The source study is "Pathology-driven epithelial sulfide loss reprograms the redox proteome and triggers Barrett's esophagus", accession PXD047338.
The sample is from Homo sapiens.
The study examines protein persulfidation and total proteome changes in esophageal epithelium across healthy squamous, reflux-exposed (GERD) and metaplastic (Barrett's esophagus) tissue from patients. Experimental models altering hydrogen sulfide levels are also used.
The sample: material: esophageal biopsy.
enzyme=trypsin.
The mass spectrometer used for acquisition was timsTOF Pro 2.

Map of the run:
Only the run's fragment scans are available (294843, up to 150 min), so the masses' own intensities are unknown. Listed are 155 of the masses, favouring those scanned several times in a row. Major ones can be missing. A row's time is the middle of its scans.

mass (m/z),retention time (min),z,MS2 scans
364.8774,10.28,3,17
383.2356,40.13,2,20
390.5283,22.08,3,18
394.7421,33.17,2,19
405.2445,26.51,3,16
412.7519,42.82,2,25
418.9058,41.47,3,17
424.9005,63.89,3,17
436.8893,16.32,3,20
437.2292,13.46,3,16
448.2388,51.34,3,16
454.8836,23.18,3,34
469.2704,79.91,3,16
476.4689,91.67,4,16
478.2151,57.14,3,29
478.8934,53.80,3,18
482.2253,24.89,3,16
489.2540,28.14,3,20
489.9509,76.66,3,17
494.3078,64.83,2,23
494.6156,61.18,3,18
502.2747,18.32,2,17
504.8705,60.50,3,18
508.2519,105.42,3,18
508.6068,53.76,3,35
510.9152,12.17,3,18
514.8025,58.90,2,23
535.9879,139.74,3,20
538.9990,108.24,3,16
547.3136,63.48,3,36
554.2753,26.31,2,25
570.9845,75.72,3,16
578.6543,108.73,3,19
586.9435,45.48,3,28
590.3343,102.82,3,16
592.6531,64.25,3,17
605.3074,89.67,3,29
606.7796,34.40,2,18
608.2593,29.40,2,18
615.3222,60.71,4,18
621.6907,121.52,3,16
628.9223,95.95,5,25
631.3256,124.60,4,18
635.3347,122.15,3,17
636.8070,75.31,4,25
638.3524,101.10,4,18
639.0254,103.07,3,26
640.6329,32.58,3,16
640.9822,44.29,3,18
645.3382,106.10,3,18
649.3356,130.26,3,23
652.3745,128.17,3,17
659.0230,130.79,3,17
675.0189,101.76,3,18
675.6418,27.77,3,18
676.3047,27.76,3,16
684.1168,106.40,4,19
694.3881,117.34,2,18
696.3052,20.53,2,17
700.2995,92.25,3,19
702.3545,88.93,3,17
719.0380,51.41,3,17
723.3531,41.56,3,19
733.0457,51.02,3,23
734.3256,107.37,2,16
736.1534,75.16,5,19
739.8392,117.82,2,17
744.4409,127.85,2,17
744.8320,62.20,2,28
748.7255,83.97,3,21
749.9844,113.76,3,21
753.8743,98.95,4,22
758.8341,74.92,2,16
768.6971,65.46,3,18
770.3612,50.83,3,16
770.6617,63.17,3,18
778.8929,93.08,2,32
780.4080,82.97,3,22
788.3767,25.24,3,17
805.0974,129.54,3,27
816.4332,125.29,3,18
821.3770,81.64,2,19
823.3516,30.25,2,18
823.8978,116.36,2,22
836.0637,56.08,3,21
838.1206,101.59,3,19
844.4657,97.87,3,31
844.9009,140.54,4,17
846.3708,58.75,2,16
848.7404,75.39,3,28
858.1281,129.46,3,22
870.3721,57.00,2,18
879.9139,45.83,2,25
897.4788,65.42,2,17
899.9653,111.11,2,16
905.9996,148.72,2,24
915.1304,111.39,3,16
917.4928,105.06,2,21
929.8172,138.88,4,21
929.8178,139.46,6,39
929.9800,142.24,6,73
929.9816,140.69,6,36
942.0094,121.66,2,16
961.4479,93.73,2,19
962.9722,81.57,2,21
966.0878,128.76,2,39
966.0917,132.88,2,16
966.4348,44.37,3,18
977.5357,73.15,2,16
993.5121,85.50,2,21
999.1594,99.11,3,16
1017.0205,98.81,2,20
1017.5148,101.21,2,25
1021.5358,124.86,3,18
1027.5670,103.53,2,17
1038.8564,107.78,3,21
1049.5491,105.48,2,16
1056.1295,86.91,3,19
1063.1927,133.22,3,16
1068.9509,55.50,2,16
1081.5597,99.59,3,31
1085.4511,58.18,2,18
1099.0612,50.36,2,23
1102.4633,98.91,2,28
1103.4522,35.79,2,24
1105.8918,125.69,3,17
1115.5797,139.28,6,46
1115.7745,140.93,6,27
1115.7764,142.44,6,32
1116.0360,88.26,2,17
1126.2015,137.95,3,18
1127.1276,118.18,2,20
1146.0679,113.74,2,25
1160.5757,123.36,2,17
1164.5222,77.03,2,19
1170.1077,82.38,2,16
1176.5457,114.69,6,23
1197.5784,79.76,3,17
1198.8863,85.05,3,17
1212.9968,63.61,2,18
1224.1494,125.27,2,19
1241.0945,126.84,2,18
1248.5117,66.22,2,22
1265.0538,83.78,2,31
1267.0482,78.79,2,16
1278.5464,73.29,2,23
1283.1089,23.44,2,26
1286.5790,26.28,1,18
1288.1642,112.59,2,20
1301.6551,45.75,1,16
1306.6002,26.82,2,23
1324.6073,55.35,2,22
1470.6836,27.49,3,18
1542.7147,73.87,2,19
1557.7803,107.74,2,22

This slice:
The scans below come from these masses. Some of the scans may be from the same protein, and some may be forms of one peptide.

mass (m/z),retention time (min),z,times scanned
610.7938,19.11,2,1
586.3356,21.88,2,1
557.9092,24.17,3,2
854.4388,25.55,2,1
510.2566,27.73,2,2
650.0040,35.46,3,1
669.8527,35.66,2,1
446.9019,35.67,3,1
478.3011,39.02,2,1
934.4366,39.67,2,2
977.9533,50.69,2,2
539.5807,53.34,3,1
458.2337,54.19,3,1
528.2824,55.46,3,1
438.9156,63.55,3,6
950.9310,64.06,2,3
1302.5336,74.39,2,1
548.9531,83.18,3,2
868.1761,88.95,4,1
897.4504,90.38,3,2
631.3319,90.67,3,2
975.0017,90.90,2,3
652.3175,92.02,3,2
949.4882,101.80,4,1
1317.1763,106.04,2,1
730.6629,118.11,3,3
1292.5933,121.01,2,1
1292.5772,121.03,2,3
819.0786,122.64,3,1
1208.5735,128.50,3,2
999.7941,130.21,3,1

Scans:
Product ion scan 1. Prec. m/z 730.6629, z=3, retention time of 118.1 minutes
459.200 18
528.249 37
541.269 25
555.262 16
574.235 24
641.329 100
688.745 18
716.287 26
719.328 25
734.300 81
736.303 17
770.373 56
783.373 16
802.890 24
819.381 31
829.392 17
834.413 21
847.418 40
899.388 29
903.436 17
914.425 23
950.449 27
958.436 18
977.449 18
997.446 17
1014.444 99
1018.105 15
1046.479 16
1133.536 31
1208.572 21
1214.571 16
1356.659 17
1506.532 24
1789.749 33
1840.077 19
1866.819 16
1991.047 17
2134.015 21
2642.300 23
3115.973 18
Ranked matches: not identified

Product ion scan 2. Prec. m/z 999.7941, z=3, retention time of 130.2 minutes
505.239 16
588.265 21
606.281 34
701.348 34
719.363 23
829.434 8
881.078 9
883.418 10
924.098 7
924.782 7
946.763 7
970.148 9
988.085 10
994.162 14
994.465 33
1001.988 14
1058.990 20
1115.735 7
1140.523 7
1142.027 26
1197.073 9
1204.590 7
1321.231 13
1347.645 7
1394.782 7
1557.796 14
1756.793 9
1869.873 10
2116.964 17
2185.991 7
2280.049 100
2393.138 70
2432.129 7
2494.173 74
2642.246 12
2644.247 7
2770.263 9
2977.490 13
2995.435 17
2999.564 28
Ranked matches: not identified

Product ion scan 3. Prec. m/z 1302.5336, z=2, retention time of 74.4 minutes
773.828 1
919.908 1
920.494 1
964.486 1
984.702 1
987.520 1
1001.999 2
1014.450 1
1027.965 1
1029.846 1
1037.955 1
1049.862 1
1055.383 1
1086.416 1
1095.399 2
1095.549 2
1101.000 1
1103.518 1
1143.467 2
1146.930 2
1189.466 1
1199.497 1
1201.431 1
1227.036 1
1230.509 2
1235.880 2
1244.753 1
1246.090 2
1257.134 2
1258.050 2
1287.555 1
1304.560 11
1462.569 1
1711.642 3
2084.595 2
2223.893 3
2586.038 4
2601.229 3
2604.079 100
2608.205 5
Ranked matches:
#1 LDWPEDSEDSLSSGGSDSDESVYK	about even, 60%
Labelled peaks: 1143.47 (y11), 1230.51 (y12), 1287.56 (b11), 2604.08 (precursor)

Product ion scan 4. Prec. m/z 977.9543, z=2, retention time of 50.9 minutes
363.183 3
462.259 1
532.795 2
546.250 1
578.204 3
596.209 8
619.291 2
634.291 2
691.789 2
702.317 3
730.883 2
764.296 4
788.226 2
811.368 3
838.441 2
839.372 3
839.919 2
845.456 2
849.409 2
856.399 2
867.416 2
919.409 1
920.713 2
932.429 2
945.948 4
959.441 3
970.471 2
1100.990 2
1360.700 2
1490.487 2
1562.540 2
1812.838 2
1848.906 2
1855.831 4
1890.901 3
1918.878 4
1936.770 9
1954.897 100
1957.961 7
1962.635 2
Ranked matches:
#1 GGYGGGM(+15.99)PANVQM(+15.99)QLVDTK	about even, 60%
Labelled peaks: 363.18 (y3), 462.26 (y4), 578.20 (b7-18), 596.21 (b7), 764.30 (b9), 945.95 (precursor-64^2), 1954.90 (precursor)

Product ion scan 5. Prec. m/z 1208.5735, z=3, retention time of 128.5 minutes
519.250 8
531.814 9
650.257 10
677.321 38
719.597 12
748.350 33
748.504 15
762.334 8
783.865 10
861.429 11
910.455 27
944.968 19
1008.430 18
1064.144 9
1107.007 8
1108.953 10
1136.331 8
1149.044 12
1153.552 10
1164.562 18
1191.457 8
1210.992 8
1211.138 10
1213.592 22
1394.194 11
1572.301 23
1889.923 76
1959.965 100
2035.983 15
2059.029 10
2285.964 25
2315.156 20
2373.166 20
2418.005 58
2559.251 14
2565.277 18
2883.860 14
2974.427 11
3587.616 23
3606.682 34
Ranked matches:
#1 S(+79.97)QSVPASTGLGWGSGLVAPLQEGSIDSTLAGTQDTR	about even, 45%
#2 SQS(+79.97)VPASTGLGWGSGLVAPLQEGSIDSTLAGTQDTR	less likely, 30%
#3 SQSVPAS(+79.97)TGLGWGSGLVAPLQEGSIDSTLAGTQDTR	less likely, 5%
Labelled peaks, assuming the first: 519.25 (y4), 650.26 (b6), 677.32 (y6), 748.35 (y7), 861.43 (y8), 910.46 (b10-98), 944.97 (y18^2), 1008.43 (b10), 1153.55 (b12-98), 1164.56 (y11), 1959.97 (y19), 2059.03 (y20), 2373.17 (y24), 2559.25 (y25), 2974.43 (y30)

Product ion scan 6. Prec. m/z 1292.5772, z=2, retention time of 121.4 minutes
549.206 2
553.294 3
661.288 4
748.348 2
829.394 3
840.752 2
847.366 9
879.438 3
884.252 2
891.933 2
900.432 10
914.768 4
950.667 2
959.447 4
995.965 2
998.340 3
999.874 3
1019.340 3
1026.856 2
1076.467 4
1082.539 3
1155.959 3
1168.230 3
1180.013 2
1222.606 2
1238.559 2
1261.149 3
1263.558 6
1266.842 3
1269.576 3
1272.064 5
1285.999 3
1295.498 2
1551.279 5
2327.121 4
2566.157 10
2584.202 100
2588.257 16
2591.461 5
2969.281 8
Ranked matches:
#1 SIVVDGEEASLM(+15.99)VYDIWEQDGGR	about even, 60%
Labelled peaks: 553.29 (b6-18), 661.29 (y6), 829.39 (b8), 847.37 (y7), 900.43 (b9), 1082.54 (b11-18), 1238.56 (y10), 2584.20 (precursor)

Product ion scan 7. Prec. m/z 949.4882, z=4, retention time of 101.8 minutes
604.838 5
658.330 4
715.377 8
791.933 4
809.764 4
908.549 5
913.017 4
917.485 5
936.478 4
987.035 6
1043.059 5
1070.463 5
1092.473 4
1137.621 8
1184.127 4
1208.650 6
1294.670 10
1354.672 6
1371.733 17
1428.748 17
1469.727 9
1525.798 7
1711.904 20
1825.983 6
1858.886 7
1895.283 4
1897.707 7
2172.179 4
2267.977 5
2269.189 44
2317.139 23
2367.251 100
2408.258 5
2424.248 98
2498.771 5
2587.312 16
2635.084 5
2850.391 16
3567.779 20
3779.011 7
Ranked matches:
#1 LITKPQNLNDAYGPPSNFLEIDVS(+27.99)NPQTVGVGRGR	less likely, 20%
#2 LITKPQNLNDAYGPPSNFLEIDVSNPQT(+27.99)VGVGRGR	less likely, 15%
Labelled peaks, assuming the first: 604.84 (b11^2), 791.93 (y15^2), 908.55 (b8), 1137.62 (b10), 1184.13 (y22^2), 1208.65 (b11), 1371.73 (b12), 1428.75 (b13), 1469.73 (y14), 1525.80 (b14), 1711.90 (y16), 2367.25 (y22), 2424.25 (y23), 2587.31 (y24)

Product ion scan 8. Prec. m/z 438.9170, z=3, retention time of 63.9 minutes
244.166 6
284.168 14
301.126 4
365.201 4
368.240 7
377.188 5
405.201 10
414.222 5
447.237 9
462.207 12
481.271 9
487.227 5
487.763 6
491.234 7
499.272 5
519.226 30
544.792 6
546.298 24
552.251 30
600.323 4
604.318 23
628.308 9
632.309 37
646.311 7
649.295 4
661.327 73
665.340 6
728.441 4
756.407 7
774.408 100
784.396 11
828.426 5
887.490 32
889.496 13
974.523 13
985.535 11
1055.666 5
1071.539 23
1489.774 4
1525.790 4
Ranked matches: no peptide assigned

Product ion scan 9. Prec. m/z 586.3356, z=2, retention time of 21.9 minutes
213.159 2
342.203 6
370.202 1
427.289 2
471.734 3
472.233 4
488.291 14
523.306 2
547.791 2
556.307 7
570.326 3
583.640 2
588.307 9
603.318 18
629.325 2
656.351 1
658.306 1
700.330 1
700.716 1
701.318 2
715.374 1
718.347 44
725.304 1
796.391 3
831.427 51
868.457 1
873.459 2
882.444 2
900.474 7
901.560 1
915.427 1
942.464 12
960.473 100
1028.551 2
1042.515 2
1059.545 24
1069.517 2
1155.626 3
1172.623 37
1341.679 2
Ranked matches: none found

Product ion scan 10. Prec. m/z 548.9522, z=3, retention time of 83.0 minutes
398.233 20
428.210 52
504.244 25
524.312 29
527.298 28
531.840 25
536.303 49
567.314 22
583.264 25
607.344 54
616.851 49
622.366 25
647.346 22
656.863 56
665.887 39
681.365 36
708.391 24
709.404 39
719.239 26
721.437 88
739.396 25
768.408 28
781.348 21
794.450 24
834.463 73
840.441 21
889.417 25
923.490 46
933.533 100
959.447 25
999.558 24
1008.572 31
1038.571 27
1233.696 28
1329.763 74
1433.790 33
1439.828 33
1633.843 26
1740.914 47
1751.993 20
Ranked matches:
#1 EGEPGNKVNLAELFK	highly likely, 90%
Labelled peaks: 428.21 (int NLAE), 536.30 (y4), 607.34 (y5), 616.85 (y11^2), 656.86 (y12-17^2), 834.46 (y7), 933.53 (y8), 1329.76 (y12)

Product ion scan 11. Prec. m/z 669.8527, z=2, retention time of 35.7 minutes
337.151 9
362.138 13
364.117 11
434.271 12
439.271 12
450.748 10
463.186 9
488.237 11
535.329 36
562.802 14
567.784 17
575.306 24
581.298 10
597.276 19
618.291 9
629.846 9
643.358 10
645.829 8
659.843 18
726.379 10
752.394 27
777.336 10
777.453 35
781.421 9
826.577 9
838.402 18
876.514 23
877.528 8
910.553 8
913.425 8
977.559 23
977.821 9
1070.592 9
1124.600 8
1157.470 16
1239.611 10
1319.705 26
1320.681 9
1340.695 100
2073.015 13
Ranked matches:
#1 VDM(+15.99)TVIEPYKK	almost certain, 99%
Labelled peaks: 362.14 (b3), 364.12 (int DM(+15.99)T), 463.19 (b4), 535.33 (y4), 562.80 (y9^2), 777.45 (y6), 876.51 (y7), 977.56 (y8), 1124.60 (y9), 1239.61 (y10)

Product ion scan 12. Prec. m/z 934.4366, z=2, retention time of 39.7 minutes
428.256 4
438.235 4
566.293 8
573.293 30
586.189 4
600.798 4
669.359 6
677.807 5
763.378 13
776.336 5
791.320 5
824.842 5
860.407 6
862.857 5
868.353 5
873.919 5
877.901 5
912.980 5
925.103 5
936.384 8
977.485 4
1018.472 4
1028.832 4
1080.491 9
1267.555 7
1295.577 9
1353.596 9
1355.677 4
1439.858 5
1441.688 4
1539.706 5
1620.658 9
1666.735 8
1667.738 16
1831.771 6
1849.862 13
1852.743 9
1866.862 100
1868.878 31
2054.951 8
Ranked matches:
#1 ISQVSSGETEYNPTEAR	almost certain, 99%
Labelled peaks: 428.26 (b4), 573.29 (y5), 877.90 (y16^2), 1018.47 (b10), 1080.49 (y9), 1295.58 (b12), 1353.60 (y12), 1539.71 (y14), 1667.74 (y15)

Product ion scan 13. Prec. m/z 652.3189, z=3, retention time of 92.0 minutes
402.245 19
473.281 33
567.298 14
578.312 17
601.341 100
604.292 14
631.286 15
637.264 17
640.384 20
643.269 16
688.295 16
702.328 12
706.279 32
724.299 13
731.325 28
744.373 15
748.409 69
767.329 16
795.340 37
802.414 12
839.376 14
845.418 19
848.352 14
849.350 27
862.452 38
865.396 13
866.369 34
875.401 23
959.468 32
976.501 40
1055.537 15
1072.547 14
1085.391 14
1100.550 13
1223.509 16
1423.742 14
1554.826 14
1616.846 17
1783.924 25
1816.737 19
Ranked matches:
#1 LM(+15.99)NDFSAALNNFQAVQR	almost certain, 99%
Labelled peaks: 402.25 (y3), 473.28 (y4), 601.34 (y5), 637.26 (b5), 706.28 (b6-18), 724.30 (b6), 748.41 (y6), 795.34 (b7), 845.42 (y7-17), 848.35 (b8-18), 849.35 (b8-17), 862.45 (y7), 866.37 (b8), 959.47 (y8-17), 976.50 (y8), 1072.55 (y9-17)

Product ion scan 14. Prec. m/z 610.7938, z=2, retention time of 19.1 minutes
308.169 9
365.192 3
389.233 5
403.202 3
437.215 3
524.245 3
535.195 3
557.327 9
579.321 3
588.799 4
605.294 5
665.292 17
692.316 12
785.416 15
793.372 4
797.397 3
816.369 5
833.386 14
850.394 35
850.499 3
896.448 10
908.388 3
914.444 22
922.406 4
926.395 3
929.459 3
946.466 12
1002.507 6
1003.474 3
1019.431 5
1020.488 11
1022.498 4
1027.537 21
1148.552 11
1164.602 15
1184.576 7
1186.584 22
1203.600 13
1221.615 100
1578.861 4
Ranked matches:
#1 AEGLGTSETAER	highly likely, 90%
Labelled peaks: 605.29 (y5), 692.32 (y6), 793.37 (y7), 850.39 (y8), 946.47 (y9-17), 1003.47 (y10-17), 1020.49 (y10)

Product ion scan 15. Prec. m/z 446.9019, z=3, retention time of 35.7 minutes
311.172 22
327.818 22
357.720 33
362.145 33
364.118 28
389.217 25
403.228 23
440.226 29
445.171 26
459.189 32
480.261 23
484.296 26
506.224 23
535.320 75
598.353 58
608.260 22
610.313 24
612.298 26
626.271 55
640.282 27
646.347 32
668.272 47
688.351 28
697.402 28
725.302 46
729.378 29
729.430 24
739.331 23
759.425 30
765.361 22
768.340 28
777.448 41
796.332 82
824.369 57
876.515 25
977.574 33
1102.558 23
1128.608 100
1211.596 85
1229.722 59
The same neutral mass as scan 11, in a different charge state and at about the same time. The peaks in common include scan 11's b3, y4, y6, y7 and y8.
Ranked matches:
#1 VDM(+15.99)TVIEPYKK	highly likely, 90%
Labelled peaks: 362.15 (b3), 445.17 (b4-18), 535.32 (y4), 646.35 (y5-18), 759.43 (y6-18), 777.45 (y6), 876.52 (y7), 977.57 (y8)

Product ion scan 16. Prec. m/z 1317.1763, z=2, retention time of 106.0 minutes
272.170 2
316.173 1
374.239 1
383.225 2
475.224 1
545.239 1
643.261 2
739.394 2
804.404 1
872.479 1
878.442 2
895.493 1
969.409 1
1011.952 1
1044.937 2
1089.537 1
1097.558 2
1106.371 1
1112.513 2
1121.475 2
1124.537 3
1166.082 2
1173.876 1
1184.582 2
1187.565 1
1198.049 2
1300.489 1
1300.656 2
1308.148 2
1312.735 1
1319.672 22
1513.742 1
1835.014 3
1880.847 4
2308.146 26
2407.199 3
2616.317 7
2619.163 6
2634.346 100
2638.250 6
Ranked matches:
#1 LIVPNSN(+0.98)GVITTTPTPPGQYFYPR	about even, 60%
#2 LIVPN(+0.98)SNGVITTTPTPPGQYFYPR	less likely, 10%
Labelled peaks, assuming the first: 272.17 (y2), 739.39 (b7), 804.40 (y14-18^2), 895.49 (b9), 1124.54 (y9), 2308.15 (y21), 2407.20 (y22)

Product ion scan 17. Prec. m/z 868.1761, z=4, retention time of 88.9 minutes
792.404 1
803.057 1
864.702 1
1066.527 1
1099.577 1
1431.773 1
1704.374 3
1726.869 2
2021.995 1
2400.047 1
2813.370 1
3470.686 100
Ranked matches: unassigned

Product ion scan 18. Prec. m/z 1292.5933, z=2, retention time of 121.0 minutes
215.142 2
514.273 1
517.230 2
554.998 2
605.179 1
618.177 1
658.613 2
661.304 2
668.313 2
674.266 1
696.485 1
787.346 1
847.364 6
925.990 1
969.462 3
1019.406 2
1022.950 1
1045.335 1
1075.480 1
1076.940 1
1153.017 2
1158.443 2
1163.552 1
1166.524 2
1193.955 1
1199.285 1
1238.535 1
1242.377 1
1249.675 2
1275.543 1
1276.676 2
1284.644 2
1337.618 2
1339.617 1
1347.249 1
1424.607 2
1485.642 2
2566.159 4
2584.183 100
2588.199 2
Ranked matches:
#1 SIVVDGEEASLM(+15.99)VYDIWEQDGGR	about even, 60%
Labelled peaks: 847.36 (y7), 969.46 (b10-18), 1075.48 (y9), 1238.54 (y10), 1337.62 (y11), 2584.18 (precursor)

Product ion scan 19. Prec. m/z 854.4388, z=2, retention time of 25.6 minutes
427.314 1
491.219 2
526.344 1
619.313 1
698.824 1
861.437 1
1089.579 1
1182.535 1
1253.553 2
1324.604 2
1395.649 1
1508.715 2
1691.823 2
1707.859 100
Ranked matches:
#1 KALAAAGYDVEKN(+0.98)NSR	about even, 50%
#2 KALAAAGYDVEKNN(+0.98)SR	about even, 40%
Labelled peaks, assuming the first: 491.22 (y4), 526.34 (b6), 619.31 (y5), 861.44 (b9), 1089.58 (b11), 1182.54 (y10), 1253.55 (y11), 1324.60 (y12), 1395.65 (y13), 1508.72 (y14), 1707.86 (precursor)

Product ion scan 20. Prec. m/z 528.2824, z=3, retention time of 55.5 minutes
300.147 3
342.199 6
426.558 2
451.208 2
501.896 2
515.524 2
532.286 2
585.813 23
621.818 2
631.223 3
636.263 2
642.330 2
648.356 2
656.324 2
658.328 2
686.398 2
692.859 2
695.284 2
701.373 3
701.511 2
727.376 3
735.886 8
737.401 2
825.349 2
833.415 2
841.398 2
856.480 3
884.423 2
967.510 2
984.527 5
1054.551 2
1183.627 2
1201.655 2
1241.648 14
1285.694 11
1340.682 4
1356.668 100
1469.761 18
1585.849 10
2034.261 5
Ranked matches:
#1 LLDAWQGRPGASVGR	highly likely, 90%
Labelled peaks: 342.20 (b3), 585.81 (y11^2), 727.38 (b6), 856.48 (y9), 967.51 (y10-17), 984.53 (y10), 1241.65 (y12), 1356.67 (y13), 1469.76 (y14)

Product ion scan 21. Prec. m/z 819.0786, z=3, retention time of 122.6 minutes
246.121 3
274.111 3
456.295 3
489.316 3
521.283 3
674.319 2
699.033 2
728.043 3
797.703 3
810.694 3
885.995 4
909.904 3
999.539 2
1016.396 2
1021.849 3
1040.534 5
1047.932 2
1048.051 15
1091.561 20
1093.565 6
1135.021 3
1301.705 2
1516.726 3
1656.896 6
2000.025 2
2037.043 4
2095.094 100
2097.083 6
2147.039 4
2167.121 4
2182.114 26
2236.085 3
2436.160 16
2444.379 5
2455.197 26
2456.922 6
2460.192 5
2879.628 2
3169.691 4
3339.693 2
Ranked matches:
#1 SWSPGGNIIAFWVPEDKDIPAR	highly likely, 85%
Labelled peaks: 246.12 (a2), 456.30 (y4), 699.03 (y19^3), 728.04 (y20^3), 999.54 (y18^2), 1040.53 (y9), 1048.05 (y19^2), 1091.56 (y20^2), 1656.90 (y14), 2095.09 (y19), 2182.11 (y20)

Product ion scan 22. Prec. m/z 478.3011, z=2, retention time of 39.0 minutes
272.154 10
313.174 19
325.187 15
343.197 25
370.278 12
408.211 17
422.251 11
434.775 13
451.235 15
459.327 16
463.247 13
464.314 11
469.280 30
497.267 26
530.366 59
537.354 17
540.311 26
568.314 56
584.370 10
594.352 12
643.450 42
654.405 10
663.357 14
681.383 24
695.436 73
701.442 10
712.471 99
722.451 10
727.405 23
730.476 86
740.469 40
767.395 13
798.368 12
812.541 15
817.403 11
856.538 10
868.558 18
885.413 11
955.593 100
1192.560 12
Ranked matches:
#1 SGVS(-18.01)LAALKK	more likely than not, 80%
#2 S(-18.01)GVSLAALKK	less likely, 5%
Labelled peaks, assuming the first: 325.19 (int S(-18.01)LAA), 370.28 (y3-18), 459.33 (y4), 497.27 (b6), 530.37 (y5), 540.31 (a7), 568.31 (b7), 643.45 (y6), 681.38 (b8), 695.44 (y7-17), 712.47 (y7), 868.56 (y9), 955.59 (precursor)

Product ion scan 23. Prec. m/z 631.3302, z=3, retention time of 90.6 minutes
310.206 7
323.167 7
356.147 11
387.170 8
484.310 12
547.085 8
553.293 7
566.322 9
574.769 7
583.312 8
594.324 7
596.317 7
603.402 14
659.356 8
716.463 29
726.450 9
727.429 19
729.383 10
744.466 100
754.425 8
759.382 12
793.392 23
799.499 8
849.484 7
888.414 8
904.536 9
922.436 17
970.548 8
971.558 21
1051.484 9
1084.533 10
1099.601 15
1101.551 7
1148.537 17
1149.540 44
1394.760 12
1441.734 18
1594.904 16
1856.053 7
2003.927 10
Ranked matches:
#1 KLELFLPEEYPM(+15.99)AAPK	highly likely, 85%
Labelled peaks: 356.15 (int PEE), 387.17 (int PM(+15.99)AA), 484.31 (b4), 574.77 (y10^2), 726.45 (b6-18), 727.43 (b6-17), 744.47 (b6), 793.39 (y7), 922.44 (y8), 970.55 (b8), 1051.48 (y9), 1084.53 (y10-64), 1099.60 (b9), 1148.54 (y10)

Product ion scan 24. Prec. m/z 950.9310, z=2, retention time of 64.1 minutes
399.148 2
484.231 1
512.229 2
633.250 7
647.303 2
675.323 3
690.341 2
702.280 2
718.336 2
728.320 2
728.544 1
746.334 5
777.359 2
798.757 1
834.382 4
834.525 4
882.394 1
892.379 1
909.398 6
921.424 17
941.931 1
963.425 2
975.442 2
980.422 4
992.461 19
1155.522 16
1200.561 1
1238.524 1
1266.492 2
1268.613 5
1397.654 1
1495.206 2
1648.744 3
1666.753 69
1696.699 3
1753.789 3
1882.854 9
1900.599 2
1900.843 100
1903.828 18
Ranked matches:
#1 FSPDGELYASGSEDGTLR	almost certain, 99%
Labelled peaks: 399.15 (int PDGE), 633.25 (b6), 690.34 (y6), 718.34 (a7), 728.32 (b7-18), 746.33 (b7), 909.40 (b8), 921.42 (y9), 941.93 (precursor-18^2), 975.44 (y10-17), 992.46 (y10), 1155.52 (y11), 1268.61 (y12), 1397.65 (y13), 1648.74 (y16-18), 1666.75 (y16), 1753.79 (y17), 1900.84 (precursor)

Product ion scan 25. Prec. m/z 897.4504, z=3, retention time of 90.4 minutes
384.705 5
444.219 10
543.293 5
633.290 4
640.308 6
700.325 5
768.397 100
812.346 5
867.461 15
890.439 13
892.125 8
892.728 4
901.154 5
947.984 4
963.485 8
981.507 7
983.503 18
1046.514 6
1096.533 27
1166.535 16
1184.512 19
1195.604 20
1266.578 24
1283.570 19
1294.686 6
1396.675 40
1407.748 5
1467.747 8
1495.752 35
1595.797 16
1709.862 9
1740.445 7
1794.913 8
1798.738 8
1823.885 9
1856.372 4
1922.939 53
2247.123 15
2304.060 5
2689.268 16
Ranked matches:
#1 DRPQEADGIDSVIVVDNVPQVGPDR	highly likely, 90%
Labelled peaks: 384.71 (y7^2), 444.22 (y4), 543.29 (y5), 633.29 (b12-18^2), 768.40 (y7), 812.35 (b7), 867.46 (y8), 963.49 (y9-18), 981.51 (y9), 1096.53 (y10), 1184.51 (b11), 1195.60 (y11), 1266.58 (b12-17), 1283.57 (b12), 1294.69 (y12), 1396.68 (b13), 1407.75 (y13), 1467.75 (a14), 1495.75 (b14), 1709.86 (b16), 1823.89 (b17), 1922.94 (b18), 2247.12 (b21)

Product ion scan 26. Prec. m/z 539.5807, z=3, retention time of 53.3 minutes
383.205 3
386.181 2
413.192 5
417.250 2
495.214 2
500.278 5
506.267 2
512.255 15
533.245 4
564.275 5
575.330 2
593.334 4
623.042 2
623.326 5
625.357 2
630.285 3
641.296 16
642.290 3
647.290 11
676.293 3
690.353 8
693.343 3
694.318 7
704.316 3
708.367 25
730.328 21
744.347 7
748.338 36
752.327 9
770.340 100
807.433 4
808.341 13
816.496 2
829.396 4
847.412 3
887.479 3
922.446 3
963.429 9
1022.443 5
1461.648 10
Ranked matches: no reliable match

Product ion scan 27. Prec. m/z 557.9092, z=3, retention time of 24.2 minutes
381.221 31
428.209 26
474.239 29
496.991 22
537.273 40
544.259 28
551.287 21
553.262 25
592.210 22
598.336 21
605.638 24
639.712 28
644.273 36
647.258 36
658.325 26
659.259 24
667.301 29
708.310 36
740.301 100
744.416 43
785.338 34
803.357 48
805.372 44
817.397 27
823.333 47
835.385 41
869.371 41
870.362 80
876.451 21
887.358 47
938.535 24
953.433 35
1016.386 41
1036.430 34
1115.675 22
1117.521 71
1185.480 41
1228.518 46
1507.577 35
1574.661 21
Ranked matches:
#1 KFM(+15.99)DQHPEM(+15.99)DFSK	about even, 60%
Labelled peaks: 785.34 (b6-18), 803.36 (b6), 805.37 (y7-64), 869.37 (y7), 1507.58 (b12-18)

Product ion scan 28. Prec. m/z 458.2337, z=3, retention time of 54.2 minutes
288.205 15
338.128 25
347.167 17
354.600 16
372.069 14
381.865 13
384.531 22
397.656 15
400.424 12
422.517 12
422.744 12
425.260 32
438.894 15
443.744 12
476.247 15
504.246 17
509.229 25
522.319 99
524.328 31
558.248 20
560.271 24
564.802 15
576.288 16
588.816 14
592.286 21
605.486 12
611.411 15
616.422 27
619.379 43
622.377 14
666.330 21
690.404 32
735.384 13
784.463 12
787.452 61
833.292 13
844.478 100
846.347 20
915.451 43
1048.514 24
Ranked matches:
#1 GSTPWGPAPPLHR	highly likely, 90%
Labelled peaks: 422.74 (y8^2), 425.26 (y3), 522.32 (y4), 619.38 (y5), 690.40 (y6), 787.45 (y7), 844.48 (y8)

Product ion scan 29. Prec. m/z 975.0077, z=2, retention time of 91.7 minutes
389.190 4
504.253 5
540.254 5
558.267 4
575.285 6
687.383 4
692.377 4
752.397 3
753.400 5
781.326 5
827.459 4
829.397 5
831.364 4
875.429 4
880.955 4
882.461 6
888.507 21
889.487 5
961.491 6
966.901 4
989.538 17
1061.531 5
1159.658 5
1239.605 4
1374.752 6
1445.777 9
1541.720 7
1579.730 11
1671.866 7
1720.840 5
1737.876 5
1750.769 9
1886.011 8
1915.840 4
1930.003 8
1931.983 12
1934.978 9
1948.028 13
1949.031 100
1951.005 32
Ranked matches:
#1 SVGM(+15.99)IAGGTGITPM(+31.99)LQVIR	less likely, 35%
Labelled peaks: 389.19 (int GM(+15.99)IA), 504.25 (b5), 575.29 (b6), 829.40 (b10-18), 888.51 (y7), 989.54 (y8), 1061.53 (b12), 1159.66 (y10), 1374.75 (y13), 1445.78 (y14), 1949.03 (precursor)

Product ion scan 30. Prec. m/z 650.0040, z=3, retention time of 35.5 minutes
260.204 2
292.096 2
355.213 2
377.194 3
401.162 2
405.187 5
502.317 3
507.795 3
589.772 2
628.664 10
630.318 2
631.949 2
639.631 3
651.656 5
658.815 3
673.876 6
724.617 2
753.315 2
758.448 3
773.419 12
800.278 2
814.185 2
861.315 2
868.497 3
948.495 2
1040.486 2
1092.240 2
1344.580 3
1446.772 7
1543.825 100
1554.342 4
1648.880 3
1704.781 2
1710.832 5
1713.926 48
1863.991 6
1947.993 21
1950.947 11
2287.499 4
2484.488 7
Ranked matches:
#1 SM(+15.99)GLPTSDEQKKQEILK	highly likely, 90%
Labelled peaks: 292.10 (b3), 401.16 (int PTSD), 405.19 (b4), 502.32 (y4), 1446.77 (y12), 1543.83 (y13), 1713.93 (y15), 1947.99 (precursor)

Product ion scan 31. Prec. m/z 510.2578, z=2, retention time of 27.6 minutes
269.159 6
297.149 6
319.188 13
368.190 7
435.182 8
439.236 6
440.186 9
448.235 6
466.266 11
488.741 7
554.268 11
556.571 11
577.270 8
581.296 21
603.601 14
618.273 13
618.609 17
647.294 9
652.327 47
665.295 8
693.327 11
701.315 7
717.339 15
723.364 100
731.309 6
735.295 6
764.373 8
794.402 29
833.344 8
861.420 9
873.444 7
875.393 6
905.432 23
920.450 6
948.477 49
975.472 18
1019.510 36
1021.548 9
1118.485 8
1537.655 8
Ranked matches:
#1 AAT(-18.01)AAADFTAK	highly likely, 85%
Labelled peaks: 368.19 (b5), 439.24 (b6), 466.27 (y4), 581.30 (y5), 652.33 (y6), 701.32 (b8), 723.36 (y7), 794.40 (y8), 948.48 (y10), 1019.51 (precursor)

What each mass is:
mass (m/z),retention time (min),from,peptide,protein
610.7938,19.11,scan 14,AEGLGTSETAER,BNIPL
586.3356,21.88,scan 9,unlabelled,-
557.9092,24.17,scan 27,KFM(+15.99)DQHPEM(+15.99)DFSK (uncertain),"NUDC, if the peptide is right"
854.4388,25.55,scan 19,KALAAAGYDVEKN(+0.98)NSR (site uncertain),H1-2 (or a close relative)
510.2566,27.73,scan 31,AAT(-18.01)AAADFTAK,STRAP
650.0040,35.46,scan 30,SM(+15.99)GLPTSDEQKKQEILK,NUDC
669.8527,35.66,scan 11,VDM(+15.99)TVIEPYKK,BNIPL
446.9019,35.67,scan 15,VDM(+15.99)TVIEPYKK,BNIPL
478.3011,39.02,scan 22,SGVS(-18.01)LAALKK (site uncertain),H1-2 (or a close relative)
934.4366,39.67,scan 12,ISQVSSGETEYNPTEAR,NBEAL2
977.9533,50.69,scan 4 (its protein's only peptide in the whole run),GGYGGGM(+15.99)PANVQM(+15.99)QLVDTK (uncertain),"CDC42SE2, if the peptide is right (rests on one peptide)"
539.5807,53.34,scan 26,unlabelled,-
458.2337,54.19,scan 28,GSTPWGPAPPLHR,RRAD
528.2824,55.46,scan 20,LLDAWQGRPGASVGR,MYD88
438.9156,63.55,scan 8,unlabelled,-
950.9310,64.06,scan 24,FSPDGELYASGSEDGTLR,STRAP
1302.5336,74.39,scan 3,LDWPEDSEDSLSSGGSDSDESVYK (uncertain),"RRAD, if the peptide is right"
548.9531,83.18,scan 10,EGEPGNKVNLAELFK,PRDX5
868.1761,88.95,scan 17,unlabelled,-
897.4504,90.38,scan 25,DRPQEADGIDSVIVVDNVPQVGPDR,EIF3B
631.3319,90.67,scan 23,KLELFLPEEYPM(+15.99)AAPK,UBE2N
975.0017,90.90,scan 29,SVGM(+15.99)IAGGTGITPM(+31.99)LQVIR (only a guess),"CYB5R3, if the peptide is right"
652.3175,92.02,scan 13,LM(+15.99)NDFSAALNNFQAVQR,STX12
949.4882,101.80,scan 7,LITKPQNLNDAYGPPSNFLEIDVS(+27.99)NPQTVGVGRGR (only a guess),"SNX3, if the peptide is right"
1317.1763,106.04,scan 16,LIVPNSN(+0.98)GVITTTPTPPGQYFYPR (uncertain),"JUNB, if the peptide is right"
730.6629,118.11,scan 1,unlabelled,-
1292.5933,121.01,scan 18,SIVVDGEEASLM(+15.99)VYDIWEQDGGR (uncertain),"RRAD, if the peptide is right"
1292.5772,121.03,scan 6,SIVVDGEEASLM(+15.99)VYDIWEQDGGR (uncertain),"RRAD, if the peptide is right"
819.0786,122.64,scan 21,SWSPGGNIIAFWVPEDKDIPAR,EIF3B
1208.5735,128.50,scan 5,S(+79.97)QSVPASTGLGWGSGLVAPLQEGSIDSTLAGTQDTR (site uncertain),NBEAL2
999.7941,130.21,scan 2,unlabelled,-

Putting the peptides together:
- Scans 5 and 12: 2 peptides of Neurobeachin-like protein 2 (NBEAL2, Q6ZNJ1). These scans cover residues 757-792 and 2738-2754 of its 2754 residues.
- Scans 11, 14 and 15: 2 peptides of Bcl-2/adenovirus E1B 19 kDa-interacting protein 2-like protein (BNIPL, Q7Z465). These scans cover residues 150-161 and 190-200 of its 357 residues.
- Scans 19 and 22: 2 peptides of Histone H1.2 (H1-2, P16403). These scans cover residues 55-79 of its 213 residues. Each could also come from a close relative.
- Scans 21 and 25: 2 peptides of Eukaryotic translation initiation factor 3 subunit B (EIF3B, P55884). These scans cover residues 175-199 and 471-492 of its 814 residues.
- Scans 24 and 31: 2 peptides of Serine-threonine kinase receptor-associated protein (STRAP, Q9Y3F4). These scans cover residues 74-84 and 273-290 of its 350 residues.